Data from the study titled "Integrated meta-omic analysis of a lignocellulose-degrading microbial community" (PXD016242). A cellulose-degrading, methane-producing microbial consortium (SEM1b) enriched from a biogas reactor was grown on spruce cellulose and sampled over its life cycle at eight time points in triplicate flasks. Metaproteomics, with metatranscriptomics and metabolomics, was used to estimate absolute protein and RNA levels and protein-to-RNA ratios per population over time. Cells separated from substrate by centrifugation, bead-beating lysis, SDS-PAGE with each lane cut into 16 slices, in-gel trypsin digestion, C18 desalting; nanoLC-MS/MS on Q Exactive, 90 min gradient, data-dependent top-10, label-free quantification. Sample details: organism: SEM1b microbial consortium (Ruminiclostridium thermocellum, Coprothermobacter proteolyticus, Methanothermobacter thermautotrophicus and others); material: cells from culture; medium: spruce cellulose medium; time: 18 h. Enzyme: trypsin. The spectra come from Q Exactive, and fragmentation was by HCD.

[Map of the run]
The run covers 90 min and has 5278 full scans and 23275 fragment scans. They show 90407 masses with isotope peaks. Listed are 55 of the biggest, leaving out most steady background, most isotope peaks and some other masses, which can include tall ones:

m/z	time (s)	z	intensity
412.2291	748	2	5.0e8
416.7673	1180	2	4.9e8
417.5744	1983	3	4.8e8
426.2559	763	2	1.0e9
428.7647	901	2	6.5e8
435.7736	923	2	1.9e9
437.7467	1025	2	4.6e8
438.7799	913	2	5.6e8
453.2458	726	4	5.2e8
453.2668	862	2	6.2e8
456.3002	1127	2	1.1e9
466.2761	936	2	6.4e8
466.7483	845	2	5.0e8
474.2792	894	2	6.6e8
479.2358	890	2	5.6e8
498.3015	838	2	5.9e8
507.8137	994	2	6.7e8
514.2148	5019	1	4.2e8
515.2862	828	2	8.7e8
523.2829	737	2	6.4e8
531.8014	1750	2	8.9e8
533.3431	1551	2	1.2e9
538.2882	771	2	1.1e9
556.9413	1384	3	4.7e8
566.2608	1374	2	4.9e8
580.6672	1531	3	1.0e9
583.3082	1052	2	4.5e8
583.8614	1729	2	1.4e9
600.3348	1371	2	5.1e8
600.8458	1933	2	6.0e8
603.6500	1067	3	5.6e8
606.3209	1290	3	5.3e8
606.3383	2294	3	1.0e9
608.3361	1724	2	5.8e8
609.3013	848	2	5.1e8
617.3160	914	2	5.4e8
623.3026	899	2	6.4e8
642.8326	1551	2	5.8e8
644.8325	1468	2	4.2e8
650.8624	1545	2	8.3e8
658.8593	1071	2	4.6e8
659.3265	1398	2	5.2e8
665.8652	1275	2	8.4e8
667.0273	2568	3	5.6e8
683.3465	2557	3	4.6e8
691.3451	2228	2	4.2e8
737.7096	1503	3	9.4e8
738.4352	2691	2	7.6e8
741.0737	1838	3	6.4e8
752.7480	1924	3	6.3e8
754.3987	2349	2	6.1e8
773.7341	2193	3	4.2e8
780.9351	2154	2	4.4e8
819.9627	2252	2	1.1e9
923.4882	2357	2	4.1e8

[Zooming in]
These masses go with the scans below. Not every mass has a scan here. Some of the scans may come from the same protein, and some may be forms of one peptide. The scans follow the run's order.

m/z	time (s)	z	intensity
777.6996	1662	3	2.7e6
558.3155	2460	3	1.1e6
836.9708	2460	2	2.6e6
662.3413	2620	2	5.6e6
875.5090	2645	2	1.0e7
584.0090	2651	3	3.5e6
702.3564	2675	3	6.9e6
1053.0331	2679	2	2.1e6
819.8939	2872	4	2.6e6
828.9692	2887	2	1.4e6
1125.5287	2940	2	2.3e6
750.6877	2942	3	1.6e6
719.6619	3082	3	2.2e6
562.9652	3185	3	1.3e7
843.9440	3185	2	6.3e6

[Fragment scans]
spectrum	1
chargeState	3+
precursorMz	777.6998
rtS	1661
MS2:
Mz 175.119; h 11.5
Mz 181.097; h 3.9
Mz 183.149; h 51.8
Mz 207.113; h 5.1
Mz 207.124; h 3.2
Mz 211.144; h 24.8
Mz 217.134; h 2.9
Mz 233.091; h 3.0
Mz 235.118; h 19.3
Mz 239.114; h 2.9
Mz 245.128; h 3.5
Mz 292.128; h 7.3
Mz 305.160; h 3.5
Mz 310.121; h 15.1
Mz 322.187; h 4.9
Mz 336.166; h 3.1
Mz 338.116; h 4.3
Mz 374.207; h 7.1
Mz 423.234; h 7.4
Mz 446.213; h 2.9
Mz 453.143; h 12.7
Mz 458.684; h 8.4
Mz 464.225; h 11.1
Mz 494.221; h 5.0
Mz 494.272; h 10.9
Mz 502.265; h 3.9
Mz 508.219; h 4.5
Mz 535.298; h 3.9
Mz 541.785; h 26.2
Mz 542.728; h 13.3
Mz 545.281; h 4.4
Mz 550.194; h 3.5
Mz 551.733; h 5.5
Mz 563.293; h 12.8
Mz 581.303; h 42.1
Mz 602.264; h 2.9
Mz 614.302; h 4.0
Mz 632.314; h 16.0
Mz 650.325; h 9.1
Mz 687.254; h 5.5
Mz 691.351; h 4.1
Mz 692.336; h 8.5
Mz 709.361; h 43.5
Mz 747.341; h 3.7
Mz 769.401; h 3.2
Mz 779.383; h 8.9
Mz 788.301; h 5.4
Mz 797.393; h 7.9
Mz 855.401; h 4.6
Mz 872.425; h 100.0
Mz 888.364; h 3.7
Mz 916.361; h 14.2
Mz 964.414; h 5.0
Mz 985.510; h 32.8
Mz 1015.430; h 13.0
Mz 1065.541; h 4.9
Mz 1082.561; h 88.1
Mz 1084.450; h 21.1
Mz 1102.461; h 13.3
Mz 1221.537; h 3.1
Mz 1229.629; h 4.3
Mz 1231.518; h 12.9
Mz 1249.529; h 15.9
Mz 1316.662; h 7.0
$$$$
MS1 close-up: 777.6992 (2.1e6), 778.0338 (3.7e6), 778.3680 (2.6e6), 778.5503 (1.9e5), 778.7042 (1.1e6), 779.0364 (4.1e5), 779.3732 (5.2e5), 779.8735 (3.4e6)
Ions assigned: 175.119 is y(1); 322.187 is y(2); 423.234 is y(3); 494.272 is y(4); 581.303 is y(5); 709.361 is y(6); 872.425 is y(7); 985.510 is y(8); 1082.561 is y(9); 541.785 is y(9)(2+); 1229.629 is y(10); 1316.662 is y(11); 338.116 is b(2); 453.143 is b(3); 550.194 is b(4); 687.254 is b(5); 788.301 is b(6); 916.361 is b(8); 458.684 is b(8)(2+); 1015.430 is b(9); 508.219 is b(9)(2+); 1102.461 is b(10); 551.733 is b(10)(2+); 1249.529 is b(11); 305.160 is y(2)-17; 563.293 is y(5)-18; 691.351 is y(6)-18; 692.336 is y(6)-17; 855.401 is y(7)-17; 1065.541 is y(9)-17; 650.325 is y(11)-17(2+); 1084.450 is b(10)-18; 542.728 is b(10)-18(2+); 1231.518 is b(11)-18; 310.121 is a(2); 888.364 is a(8); 1221.537 is a(11); 183.149 is internal PI-28; 207.124 is internal PH-28; 211.144 is internal PI; 217.134 is internal FP-28; 235.118 is internal PH; 239.114 is internal HT; 245.128 is internal FP; 292.128 is internal YQ; 336.166 is internal PHT; 374.207 is internal PIY; 464.225 is internal PHTGA; 502.265 is internal PIYQ
Top hit: C[Propionamide]YDPHTGAVSFPIYQSATFR (fair, 75%)

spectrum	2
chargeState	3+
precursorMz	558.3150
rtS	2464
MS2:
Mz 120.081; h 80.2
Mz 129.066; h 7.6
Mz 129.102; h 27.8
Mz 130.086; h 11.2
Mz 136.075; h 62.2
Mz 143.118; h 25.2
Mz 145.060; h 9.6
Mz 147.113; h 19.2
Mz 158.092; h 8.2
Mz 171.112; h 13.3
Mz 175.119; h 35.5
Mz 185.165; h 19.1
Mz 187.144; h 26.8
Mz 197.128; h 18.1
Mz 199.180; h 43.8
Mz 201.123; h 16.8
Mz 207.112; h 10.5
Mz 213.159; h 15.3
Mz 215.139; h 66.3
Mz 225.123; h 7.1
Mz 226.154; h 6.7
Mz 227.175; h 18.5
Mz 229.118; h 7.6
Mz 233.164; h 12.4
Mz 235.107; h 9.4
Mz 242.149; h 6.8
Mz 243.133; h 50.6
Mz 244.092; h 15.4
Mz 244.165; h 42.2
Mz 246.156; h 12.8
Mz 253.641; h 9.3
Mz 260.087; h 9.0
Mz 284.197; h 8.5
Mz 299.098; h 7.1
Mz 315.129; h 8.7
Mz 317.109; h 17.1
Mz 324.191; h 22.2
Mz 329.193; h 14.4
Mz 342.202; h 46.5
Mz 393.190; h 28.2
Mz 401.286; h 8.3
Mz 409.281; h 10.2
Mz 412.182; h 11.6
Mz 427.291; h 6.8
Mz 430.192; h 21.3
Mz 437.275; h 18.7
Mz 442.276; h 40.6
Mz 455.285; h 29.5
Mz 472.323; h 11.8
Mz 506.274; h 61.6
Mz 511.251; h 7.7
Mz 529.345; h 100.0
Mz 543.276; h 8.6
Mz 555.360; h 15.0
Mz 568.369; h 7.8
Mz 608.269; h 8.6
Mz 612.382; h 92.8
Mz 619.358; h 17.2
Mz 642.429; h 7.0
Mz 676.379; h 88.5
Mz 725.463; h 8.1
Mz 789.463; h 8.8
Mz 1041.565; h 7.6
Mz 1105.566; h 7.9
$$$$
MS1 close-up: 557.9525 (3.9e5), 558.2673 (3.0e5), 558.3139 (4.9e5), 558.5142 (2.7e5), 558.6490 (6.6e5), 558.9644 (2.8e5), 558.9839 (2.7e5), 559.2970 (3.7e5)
Ions assigned: 175.119 is y(1); 246.156 is y(2); 393.190 is y(3); 506.274 is y(4); 253.641 is y(4)(2+); 619.358 is y(5); 676.379 is y(6); 789.463 is y(7); 1105.566 is y(11); 243.133 is b(2); 342.202 is b(3); 455.285 is b(4); 568.369 is b(5); 158.092 is y(1)-17; 329.193 is y(3)-64; 442.276 is y(4)-64; 555.360 is y(5)-64; 612.382 is y(6)-64; 725.463 is y(7)-64; 1041.565 is y(11)-64; 225.123 is b(2)-18; 324.191 is b(3)-18; 437.275 is b(4)-18; 215.139 is a(2); 427.291 is a(4); 260.087 is internal SGD; 284.197 is internal ILG; 317.109 is internal GSGD
Top hit: EIVILGSGDIGLIM[Oxidation]AR (firm, 99%)

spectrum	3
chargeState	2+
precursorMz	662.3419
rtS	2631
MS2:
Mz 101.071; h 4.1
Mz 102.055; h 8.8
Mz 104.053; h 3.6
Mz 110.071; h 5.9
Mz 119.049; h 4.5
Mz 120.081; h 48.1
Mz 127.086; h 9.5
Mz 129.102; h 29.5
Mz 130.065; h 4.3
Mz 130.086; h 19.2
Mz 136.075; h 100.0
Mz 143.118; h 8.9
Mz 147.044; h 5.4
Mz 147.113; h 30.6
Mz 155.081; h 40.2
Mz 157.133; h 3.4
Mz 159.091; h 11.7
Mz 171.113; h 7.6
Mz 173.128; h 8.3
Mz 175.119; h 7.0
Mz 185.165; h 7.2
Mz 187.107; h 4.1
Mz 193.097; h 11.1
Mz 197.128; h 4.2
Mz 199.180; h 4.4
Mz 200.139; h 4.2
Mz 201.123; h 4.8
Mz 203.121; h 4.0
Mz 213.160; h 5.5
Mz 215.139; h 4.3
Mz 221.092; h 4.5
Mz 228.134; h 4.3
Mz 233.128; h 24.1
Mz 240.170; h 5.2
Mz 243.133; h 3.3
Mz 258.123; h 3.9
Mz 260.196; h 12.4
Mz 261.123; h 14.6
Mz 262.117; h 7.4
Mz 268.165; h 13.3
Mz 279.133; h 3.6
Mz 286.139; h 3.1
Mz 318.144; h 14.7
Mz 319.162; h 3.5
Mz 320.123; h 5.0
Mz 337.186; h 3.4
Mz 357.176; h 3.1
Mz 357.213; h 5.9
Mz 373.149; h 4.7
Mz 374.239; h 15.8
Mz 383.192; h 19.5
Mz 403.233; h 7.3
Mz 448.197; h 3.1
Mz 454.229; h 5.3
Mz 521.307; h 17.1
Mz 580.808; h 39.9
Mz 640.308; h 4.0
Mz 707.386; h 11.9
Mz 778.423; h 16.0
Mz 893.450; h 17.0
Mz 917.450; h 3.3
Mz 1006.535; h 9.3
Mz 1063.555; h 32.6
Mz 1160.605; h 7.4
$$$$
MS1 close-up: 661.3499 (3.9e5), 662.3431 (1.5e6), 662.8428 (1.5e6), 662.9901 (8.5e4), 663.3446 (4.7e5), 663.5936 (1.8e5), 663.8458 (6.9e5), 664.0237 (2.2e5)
Ions assigned: 147.113 is y(1); 260.196 is y(2); 374.239 is y(3); 521.307 is y(4); 707.386 is y(5); 778.423 is y(6); 893.450 is y(7); 1006.535 is y(8); 1063.555 is y(9); 1160.605 is y(10); 580.808 is y(10)(2+); 261.123 is b(2); 318.144 is b(3); 129.102 is y(1)-18; 130.086 is y(1)-17; 357.213 is y(3)-17; 233.128 is a(2); 127.086 is internal PG-28; 143.118 is internal GL-28; 155.081 is internal PG; 171.113 is internal GL; 200.139 is internal NL-28; 228.134 is internal NL; 258.123 is internal AW; 262.117 is internal FN; 268.165 is internal PGL; 286.139 is internal GLD; 357.176 is internal GLDA; 373.149 is internal DAW; 383.192 is internal PGLD; 448.197 is internal WFN; 454.229 is internal PGLDA; 640.308 is internal PGLDAW; 120.081 is imm F; 136.075 is imm Y; 159.091 is imm W
Top hit: YPGLDAWFNLK (firm, 99%)

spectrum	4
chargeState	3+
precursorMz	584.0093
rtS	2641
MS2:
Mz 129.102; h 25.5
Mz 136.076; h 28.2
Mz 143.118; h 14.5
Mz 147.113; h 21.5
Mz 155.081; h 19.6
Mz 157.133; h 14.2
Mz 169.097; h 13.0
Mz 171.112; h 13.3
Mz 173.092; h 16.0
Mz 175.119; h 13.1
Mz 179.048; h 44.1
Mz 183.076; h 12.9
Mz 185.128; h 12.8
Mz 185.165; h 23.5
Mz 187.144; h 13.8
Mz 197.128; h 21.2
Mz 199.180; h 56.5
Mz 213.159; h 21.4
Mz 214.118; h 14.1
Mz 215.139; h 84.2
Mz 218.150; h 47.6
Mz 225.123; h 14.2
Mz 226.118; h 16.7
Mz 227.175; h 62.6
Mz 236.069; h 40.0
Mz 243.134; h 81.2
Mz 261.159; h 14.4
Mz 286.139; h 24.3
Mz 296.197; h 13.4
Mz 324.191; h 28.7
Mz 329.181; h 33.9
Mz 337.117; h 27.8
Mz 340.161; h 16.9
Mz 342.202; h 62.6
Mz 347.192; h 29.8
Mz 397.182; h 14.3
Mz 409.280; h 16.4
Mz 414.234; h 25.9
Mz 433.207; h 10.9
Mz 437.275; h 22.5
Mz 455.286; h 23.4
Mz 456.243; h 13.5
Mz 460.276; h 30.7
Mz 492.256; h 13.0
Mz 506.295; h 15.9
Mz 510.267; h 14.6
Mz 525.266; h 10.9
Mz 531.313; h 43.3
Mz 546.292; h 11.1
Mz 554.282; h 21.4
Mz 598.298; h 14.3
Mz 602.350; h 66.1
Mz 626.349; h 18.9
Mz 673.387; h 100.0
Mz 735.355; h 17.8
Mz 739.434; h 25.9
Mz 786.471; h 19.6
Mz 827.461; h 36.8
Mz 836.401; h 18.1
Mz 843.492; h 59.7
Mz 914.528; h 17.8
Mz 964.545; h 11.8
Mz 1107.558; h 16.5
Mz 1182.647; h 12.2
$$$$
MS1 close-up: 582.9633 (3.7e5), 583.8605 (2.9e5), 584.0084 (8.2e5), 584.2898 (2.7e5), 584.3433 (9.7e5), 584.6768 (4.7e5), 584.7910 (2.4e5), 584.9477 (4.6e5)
Ions assigned: 147.113 is y(1); 218.150 is y(2); 347.192 is y(3); 460.276 is y(4); 531.313 is y(5); 602.350 is y(6); 673.387 is y(7); 786.471 is y(8); 843.492 is y(9); 914.528 is y(10); 506.295 is y(11)(2+); 1182.647 is y(14); 243.134 is b(2); 342.202 is b(3); 455.286 is b(4); 739.434 is b(8); 964.545 is b(11); 129.102 is y(1)-18; 329.181 is y(3)-18; 225.123 is b(2)-18; 324.191 is b(3)-18; 437.275 is b(4)-18; 215.139 is a(2); 143.118 is internal IG-28; 155.081 is internal GP; 157.133 is internal LA-28; 169.097 is internal PA; 171.112 is internal IG; 185.128 is internal LA; 185.165 is internal LV-28; 199.180 is internal II-28; 213.159 is internal LV; 214.118 is internal AAA; 226.118 is internal GPA; 227.175 is internal II
Top hit: ELVIIGGGPAGLAAAIEAK (firm, 99%)
Probably mixed in: EADDTISALTHFFER, charge 3, m/z 584.61; its peaks: 175.119 is y(1); 598.298 is y(4); 735.355 is y(5); 836.401 is y(6); 1107.558 is y(9)

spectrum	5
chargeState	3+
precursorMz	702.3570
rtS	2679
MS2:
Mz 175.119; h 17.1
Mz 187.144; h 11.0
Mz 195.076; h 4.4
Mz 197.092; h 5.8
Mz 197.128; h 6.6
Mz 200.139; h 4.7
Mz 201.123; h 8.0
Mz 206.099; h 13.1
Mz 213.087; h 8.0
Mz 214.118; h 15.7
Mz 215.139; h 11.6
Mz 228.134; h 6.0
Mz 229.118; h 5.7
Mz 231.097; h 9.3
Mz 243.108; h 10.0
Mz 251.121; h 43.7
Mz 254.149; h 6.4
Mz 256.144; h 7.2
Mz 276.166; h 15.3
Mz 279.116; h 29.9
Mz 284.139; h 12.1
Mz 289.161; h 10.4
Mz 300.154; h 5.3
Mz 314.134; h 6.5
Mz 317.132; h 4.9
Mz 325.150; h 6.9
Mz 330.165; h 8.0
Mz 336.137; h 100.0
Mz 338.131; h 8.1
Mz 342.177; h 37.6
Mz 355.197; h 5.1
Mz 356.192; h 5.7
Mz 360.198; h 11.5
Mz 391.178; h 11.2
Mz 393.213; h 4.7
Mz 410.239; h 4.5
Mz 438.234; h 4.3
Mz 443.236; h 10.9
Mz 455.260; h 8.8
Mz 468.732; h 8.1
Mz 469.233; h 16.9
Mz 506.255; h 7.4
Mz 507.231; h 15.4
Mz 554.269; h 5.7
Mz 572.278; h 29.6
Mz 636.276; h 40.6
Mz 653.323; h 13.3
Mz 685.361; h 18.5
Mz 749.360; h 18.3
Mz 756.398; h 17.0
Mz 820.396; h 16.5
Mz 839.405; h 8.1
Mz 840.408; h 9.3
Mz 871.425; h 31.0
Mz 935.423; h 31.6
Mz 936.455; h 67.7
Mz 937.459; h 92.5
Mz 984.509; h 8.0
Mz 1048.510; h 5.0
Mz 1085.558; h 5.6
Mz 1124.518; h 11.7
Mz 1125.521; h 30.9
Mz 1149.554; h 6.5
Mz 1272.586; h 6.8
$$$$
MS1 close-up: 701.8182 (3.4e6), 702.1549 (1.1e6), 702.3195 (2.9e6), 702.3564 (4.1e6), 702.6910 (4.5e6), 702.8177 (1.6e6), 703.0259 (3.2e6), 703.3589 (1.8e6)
Ions assigned: 175.119 is y(1); 289.161 is y(2); 360.198 is y(3); 507.231 is y(4); 636.276 is y(5); 749.360 is y(6); 820.396 is y(7); 935.423 is y(8); 1048.510 is y(9); 1149.554 is y(10); 214.118 is b(2); 342.177 is b(3); 455.260 is b(4); 443.236 is y(4)-64; 572.278 is y(5)-64; 685.361 is y(6)-64; 756.398 is y(7)-64; 871.425 is y(8)-64; 984.509 is y(9)-64; 1085.558 is y(10)-64; 937.459 is y(17)-18(2+); 197.092 is b(2)-17; 325.150 is b(3)-17; 438.234 is b(4)-17; 300.154 is internal LDA; 330.165 is internal TLD; 356.192 is internal NQI
Top hit: VNQIGTLTETLDAIEM[Oxidation]ANR (firm, 99%)
Probably mixed in: MFGMPWFTETR, charge 2, m/z 701.82; its peaks: 276.166 is y(2); 279.116 is b(2); 336.137 is b(3); 506.255 is y(4); 653.323 is y(5); 839.405 is y(6); 936.455 is y(7); 1124.518 is y(9)

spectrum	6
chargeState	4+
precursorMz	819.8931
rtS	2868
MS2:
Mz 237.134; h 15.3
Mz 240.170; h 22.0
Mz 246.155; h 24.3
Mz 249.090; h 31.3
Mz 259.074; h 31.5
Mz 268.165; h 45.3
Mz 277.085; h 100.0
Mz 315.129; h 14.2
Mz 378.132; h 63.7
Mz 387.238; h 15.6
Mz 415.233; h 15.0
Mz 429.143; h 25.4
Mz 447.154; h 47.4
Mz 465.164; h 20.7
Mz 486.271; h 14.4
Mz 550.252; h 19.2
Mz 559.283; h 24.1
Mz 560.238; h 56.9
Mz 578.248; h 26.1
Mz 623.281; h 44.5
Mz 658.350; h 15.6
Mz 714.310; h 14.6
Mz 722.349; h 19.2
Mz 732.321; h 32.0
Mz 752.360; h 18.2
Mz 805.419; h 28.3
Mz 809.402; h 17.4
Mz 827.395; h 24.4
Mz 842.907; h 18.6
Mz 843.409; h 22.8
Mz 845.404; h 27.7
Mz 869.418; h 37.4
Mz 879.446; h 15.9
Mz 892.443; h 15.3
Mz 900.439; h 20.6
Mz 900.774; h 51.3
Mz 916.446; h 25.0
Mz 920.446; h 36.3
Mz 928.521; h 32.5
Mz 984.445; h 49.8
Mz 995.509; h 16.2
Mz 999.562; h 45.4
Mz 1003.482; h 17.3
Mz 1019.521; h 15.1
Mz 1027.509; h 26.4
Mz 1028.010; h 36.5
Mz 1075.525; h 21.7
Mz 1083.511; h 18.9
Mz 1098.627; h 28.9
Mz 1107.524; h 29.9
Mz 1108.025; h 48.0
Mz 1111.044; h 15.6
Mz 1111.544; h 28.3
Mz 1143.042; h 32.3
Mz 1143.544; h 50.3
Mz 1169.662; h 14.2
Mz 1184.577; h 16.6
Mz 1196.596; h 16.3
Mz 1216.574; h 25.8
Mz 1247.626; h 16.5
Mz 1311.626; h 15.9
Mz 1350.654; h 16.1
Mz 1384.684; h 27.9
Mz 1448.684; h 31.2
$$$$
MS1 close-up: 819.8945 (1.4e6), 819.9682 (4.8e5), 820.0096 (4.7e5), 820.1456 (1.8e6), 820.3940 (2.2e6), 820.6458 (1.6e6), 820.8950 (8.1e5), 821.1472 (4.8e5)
Ions assigned: none made
Top hit: none found

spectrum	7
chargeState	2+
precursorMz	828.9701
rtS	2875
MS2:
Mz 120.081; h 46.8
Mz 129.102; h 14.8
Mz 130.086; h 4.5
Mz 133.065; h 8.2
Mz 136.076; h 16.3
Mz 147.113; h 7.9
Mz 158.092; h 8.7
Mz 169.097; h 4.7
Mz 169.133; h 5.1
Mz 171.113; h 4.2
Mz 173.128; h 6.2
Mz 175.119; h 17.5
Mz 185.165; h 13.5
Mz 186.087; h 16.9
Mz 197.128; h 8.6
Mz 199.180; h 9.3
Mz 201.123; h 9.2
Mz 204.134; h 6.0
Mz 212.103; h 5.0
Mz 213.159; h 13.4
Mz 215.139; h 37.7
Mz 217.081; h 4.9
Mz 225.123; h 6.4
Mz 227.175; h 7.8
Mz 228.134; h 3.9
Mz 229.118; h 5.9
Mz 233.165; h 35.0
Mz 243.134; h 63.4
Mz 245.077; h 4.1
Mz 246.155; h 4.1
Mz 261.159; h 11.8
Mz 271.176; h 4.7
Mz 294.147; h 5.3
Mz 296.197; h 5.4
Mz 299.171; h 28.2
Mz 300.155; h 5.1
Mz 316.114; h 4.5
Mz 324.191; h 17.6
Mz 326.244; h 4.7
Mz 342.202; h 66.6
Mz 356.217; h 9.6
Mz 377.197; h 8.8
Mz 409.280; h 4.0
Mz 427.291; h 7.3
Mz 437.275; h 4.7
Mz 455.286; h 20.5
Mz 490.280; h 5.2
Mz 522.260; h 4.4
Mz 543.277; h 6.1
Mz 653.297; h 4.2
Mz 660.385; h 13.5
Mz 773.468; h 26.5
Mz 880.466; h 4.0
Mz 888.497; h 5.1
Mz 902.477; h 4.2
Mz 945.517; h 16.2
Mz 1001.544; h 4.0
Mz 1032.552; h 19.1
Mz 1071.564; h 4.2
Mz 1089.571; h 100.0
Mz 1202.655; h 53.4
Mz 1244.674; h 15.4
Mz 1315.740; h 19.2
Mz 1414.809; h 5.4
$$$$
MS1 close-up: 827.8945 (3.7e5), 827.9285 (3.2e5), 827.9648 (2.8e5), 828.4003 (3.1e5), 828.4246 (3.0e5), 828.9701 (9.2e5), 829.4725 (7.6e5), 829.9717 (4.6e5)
Relative to scan 2, the neutral mass is about 16.00 Da lighter. Shared peaks include that scan's b(2), b(3), b(4), y(1) and y(2). Moved by the same mass: that scan's y(3) to 377.197, y(4) to 490.280, y(6) to 660.385, y(7) to 773.468, y(11) to 1089.571.
Ions assigned: 175.119 is y(1); 246.155 is y(2); 377.197 is y(3); 490.280 is y(4); 660.385 is y(6); 773.468 is y(7); 888.497 is y(8); 945.517 is y(9); 1032.552 is y(10); 1089.571 is y(11); 1202.655 is y(12); 1315.740 is y(13); 1414.809 is y(14); 243.134 is b(2); 342.202 is b(3); 455.286 is b(4); 158.092 is y(1)-17; 1071.564 is y(11)-18; 225.123 is b(2)-18; 324.191 is b(3)-18; 437.275 is b(4)-18; 215.139 is a(2); 427.291 is a(4); 171.113 is internal LG; 185.165 is internal IV-28; 199.180 is internal IL-28; 201.123 is internal DI-28; 213.159 is internal IV; 227.175 is internal IL; 229.118 is internal DI; 326.244 is internal IVI
Top hit: EIVILGSGDIGLIMAR (firm, 99%)

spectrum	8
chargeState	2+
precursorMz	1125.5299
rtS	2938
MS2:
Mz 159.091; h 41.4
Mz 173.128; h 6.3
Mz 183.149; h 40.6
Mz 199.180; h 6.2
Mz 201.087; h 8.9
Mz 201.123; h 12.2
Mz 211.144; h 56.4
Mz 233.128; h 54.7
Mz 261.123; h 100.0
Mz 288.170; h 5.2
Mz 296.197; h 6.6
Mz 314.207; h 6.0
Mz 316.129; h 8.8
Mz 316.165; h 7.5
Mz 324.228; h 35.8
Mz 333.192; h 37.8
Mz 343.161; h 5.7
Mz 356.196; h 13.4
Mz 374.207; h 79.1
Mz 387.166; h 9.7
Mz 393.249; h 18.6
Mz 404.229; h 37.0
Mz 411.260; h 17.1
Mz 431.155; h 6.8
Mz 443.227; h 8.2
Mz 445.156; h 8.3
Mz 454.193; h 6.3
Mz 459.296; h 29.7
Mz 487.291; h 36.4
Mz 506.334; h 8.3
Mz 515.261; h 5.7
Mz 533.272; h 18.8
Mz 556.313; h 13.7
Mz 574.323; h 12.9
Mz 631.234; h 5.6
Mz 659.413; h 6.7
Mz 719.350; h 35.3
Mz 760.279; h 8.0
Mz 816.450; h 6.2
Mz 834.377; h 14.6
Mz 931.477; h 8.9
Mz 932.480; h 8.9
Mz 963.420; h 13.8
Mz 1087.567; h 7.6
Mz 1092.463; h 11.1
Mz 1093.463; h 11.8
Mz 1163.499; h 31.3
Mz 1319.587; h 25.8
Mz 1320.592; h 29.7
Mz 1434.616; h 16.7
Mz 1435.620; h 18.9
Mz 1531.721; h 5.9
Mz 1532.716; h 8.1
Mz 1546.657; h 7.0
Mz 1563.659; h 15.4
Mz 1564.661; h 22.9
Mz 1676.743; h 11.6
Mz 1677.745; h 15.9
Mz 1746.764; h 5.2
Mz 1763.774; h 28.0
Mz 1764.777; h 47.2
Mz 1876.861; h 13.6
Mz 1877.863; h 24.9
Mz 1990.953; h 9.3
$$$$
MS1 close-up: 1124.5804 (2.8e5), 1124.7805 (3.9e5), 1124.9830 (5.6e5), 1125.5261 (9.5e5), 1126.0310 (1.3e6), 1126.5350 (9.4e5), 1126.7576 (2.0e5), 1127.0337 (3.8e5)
Ions assigned: none made
Top hit: none found

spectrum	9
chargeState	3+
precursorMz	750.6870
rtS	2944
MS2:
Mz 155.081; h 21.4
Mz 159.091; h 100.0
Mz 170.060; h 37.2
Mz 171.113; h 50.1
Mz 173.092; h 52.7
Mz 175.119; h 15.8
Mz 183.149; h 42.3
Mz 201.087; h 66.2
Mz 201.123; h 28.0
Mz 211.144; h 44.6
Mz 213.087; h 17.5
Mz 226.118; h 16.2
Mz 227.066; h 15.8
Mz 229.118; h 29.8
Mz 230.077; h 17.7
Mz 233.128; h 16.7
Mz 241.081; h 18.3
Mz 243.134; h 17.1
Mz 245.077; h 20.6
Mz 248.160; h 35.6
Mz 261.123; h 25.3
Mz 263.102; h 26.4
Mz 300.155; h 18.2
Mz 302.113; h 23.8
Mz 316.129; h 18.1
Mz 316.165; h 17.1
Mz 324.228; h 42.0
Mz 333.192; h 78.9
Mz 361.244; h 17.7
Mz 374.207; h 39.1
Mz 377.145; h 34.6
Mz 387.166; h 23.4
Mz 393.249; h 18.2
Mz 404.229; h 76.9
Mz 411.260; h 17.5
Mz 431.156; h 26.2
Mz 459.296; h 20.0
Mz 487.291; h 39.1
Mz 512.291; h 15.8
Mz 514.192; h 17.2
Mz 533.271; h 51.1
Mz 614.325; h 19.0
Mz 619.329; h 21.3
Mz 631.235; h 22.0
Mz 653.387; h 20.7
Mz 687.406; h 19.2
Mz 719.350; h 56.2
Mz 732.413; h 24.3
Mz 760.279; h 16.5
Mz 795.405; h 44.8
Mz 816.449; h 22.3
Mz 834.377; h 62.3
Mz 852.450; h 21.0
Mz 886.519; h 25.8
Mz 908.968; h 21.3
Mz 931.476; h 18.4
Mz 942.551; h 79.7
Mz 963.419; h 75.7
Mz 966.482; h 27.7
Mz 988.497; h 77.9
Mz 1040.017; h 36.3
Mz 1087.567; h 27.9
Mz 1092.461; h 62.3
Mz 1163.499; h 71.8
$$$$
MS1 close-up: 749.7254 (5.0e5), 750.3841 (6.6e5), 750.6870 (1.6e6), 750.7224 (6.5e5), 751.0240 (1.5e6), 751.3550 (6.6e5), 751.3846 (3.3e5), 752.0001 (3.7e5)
Ions assigned: none made
Top hit: no peptide assigned

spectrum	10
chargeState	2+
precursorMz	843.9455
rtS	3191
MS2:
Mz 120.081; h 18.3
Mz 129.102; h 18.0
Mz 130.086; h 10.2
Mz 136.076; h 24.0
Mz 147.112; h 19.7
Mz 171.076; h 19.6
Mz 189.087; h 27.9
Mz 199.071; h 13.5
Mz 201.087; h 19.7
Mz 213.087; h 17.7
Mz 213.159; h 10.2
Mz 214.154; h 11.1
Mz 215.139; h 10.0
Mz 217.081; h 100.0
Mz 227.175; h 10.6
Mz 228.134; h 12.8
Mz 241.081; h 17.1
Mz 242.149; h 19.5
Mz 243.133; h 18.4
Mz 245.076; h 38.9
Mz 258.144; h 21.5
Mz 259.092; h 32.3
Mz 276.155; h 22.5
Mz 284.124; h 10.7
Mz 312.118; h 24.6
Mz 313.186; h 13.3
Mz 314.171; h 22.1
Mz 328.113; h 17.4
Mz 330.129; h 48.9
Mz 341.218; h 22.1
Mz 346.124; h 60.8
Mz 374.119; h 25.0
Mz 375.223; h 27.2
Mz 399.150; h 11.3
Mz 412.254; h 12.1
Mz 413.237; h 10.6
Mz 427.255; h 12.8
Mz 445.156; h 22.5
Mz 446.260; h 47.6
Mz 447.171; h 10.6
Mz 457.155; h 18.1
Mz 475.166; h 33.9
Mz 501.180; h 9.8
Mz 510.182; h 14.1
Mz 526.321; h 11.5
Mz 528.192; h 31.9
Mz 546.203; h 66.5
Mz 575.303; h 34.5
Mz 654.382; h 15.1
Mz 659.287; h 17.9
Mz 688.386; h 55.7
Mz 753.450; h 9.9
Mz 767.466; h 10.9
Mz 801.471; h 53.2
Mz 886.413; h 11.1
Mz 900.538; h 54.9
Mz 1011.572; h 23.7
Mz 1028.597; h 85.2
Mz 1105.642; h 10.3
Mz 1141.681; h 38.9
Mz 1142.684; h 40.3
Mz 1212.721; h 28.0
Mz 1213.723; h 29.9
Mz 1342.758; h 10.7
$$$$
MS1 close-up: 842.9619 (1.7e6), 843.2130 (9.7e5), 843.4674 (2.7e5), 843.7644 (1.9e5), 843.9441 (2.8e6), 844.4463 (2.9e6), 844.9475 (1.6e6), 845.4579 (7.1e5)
Ions assigned: 147.112 is y(1); 276.155 is y(2); 375.223 is y(3); 446.260 is y(4); 575.303 is y(5); 688.386 is y(6); 801.471 is y(7); 900.538 is y(8); 1028.597 is y(9); 1141.681 is y(10); 1212.721 is y(11); 217.081 is b(2); 346.124 is b(3); 475.166 is b(4); 546.203 is b(5); 659.287 is b(6); 886.413 is b(8); 129.102 is y(1)-18; 130.086 is y(1)-17; 258.144 is y(2)-18; 1011.572 is y(9)-17; 199.071 is b(2)-18; 328.113 is b(3)-18; 457.155 is b(4)-18; 528.192 is b(5)-18; 189.087 is a(2); 447.171 is a(4); 201.087 is internal EA; 213.159 is internal VI; 214.154 is internal IQ-28; 215.139 is internal LE-28; 227.175 is internal IL; 228.134 is internal QV; 241.081 is internal EE-18; 242.149 is internal IQ; 243.133 is internal LE; 245.076 is internal DE; 259.092 is internal EE; 312.118 is internal EEA-18; 313.186 is internal AIQ; 314.171 is internal EAI; 330.129 is internal EEA; 341.218 is internal IQV; 374.119 is internal DEE; 412.254 is internal AIQV; 413.237 is internal LEAV; 427.255 is internal ILEA; 445.156 is internal DEEA; 1142.684 is y(10) 13C; 1213.723 is y(11) 13C
Top hit: TDEEAIQVILEAVEK (firm, 99%)

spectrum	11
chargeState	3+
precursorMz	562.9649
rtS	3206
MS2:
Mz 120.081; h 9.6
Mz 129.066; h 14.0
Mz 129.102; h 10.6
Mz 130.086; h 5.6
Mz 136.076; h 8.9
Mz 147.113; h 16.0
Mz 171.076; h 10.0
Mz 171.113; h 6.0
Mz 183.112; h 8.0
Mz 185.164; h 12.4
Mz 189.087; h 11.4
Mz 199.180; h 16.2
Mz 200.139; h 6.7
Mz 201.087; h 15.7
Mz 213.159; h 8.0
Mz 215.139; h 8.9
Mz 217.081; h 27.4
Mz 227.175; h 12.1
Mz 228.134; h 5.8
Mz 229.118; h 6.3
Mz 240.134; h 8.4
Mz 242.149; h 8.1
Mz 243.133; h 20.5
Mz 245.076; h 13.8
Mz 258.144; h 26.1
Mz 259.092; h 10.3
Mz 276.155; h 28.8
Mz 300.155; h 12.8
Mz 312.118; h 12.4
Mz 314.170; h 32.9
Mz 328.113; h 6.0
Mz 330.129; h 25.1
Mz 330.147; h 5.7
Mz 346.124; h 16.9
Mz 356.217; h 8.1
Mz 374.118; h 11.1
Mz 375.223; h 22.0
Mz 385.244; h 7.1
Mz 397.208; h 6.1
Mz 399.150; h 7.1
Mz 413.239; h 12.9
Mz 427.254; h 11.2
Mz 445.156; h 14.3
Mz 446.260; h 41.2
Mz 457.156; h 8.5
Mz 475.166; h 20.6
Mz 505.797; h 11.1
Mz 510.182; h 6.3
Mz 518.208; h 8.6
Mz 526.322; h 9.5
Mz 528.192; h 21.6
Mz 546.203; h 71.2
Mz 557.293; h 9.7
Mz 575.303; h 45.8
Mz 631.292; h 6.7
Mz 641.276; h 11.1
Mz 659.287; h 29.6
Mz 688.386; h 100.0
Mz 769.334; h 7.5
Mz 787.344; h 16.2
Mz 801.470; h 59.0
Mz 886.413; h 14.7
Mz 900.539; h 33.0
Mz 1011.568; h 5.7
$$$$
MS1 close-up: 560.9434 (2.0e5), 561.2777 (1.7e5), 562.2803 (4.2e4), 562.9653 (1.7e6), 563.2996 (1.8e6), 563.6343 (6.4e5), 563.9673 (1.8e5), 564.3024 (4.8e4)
The same neutral mass as scan 10, at another charge and at about the same time. Shared peaks include scan 10's y(1), y(2), y(3), y(4), y(5), y(6), y(7) and y(8).
Ions assigned: 147.113 is y(1); 276.155 is y(2); 375.223 is y(3); 446.260 is y(4); 575.303 is y(5); 688.386 is y(6); 801.470 is y(7); 900.539 is y(8); 217.081 is b(2); 346.124 is b(3); 475.166 is b(4); 546.203 is b(5); 659.287 is b(6); 787.344 is b(7); 886.413 is b(8); 129.102 is y(1)-18; 130.086 is y(1)-17; 258.144 is y(2)-18; 1011.568 is y(9)-17; 505.797 is y(9)-18(2+); 328.113 is b(3)-18; 457.156 is b(4)-18; 528.192 is b(5)-18; 641.276 is b(6)-18; 769.334 is b(7)-18; 189.087 is a(2); 518.208 is a(5); 631.292 is a(6); 557.293 is p-17(3+); 171.113 is internal AV; 185.164 is internal VI-28; 199.180 is internal IL-28; 200.139 is internal QV-28; 201.087 is internal EA; 213.159 is internal VI; 215.139 is internal LE-28; 227.175 is internal IL; 228.134 is internal QV; 229.118 is internal VE; 242.149 is internal IQ; 243.133 is internal LE; 245.076 is internal DE; 259.092 is internal EE; 300.155 is internal EAV; 312.118 is internal EEA-18; 314.170 is internal EAI; 330.129 is internal EEA; 356.217 is internal ILE; 374.118 is internal DEE; 413.239 is internal LEAV; 427.254 is internal ILEA; 445.156 is internal DEEA
Top hit: TDEEAIQVILEAVEK (firm, 99%)

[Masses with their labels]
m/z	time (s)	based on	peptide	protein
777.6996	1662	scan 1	C[Propionamide]YDPHTGAVSFPIYQSATFR (uncertain)	Cys/Met metabolism pyridoxal-phosphate-dependent protein (A3DJ69), if the peptide is right
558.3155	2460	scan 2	EIVILGSGDIGLIM[Oxidation]AR	FAD-dependent pyridine nucleotide-disulfide oxidoreductase (F4LVR4)
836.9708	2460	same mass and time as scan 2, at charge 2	EIVILGSGDIGLIM[Oxidation]AR	FAD-dependent pyridine nucleotide-disulfide oxidoreductase (F4LVR4)
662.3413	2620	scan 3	YPGLDAWFNLK	eno
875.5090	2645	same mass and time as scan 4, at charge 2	ELVIIGGGPAGLAAAIEAK	FAD-dependent pyridine nucleotide-disulfide oxidoreductase (F4LVR4)
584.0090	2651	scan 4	ELVIIGGGPAGLAAAIEAK	FAD-dependent pyridine nucleotide-disulfide oxidoreductase (F4LVR4)
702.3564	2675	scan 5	VNQIGTLTETLDAIEM[Oxidation]ANR	eno
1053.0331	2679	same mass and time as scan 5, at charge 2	VNQIGTLTETLDAIEM[Oxidation]ANR	eno
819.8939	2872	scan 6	no label	-
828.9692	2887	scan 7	EIVILGSGDIGLIMAR	FAD-dependent pyridine nucleotide-disulfide oxidoreductase (F4LVR4)
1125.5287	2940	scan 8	no label	-
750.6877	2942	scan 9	no label	-
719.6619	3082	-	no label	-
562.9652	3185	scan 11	TDEEAIQVILEAVEK	eno
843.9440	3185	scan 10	TDEEAIQVILEAVEK	eno

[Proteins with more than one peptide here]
- Scans 2, 4 and 7: 2 peptides of FAD-dependent pyridine nucleotide-disulfide oxidoreductase (TEPIRE1_0626, F4LVR4, Tepidanaerobacter acetatoxydans). These scans cover residues 5-23 and 156-171 of its 425 residues.
- Scans 3, 5, 10 and 11: 3 peptides of Enolase (eno, A3DBQ5, Acetivibrio thermocellus). These scans cover residues 217-231, 342-360 and 421-431 of its 433 residues.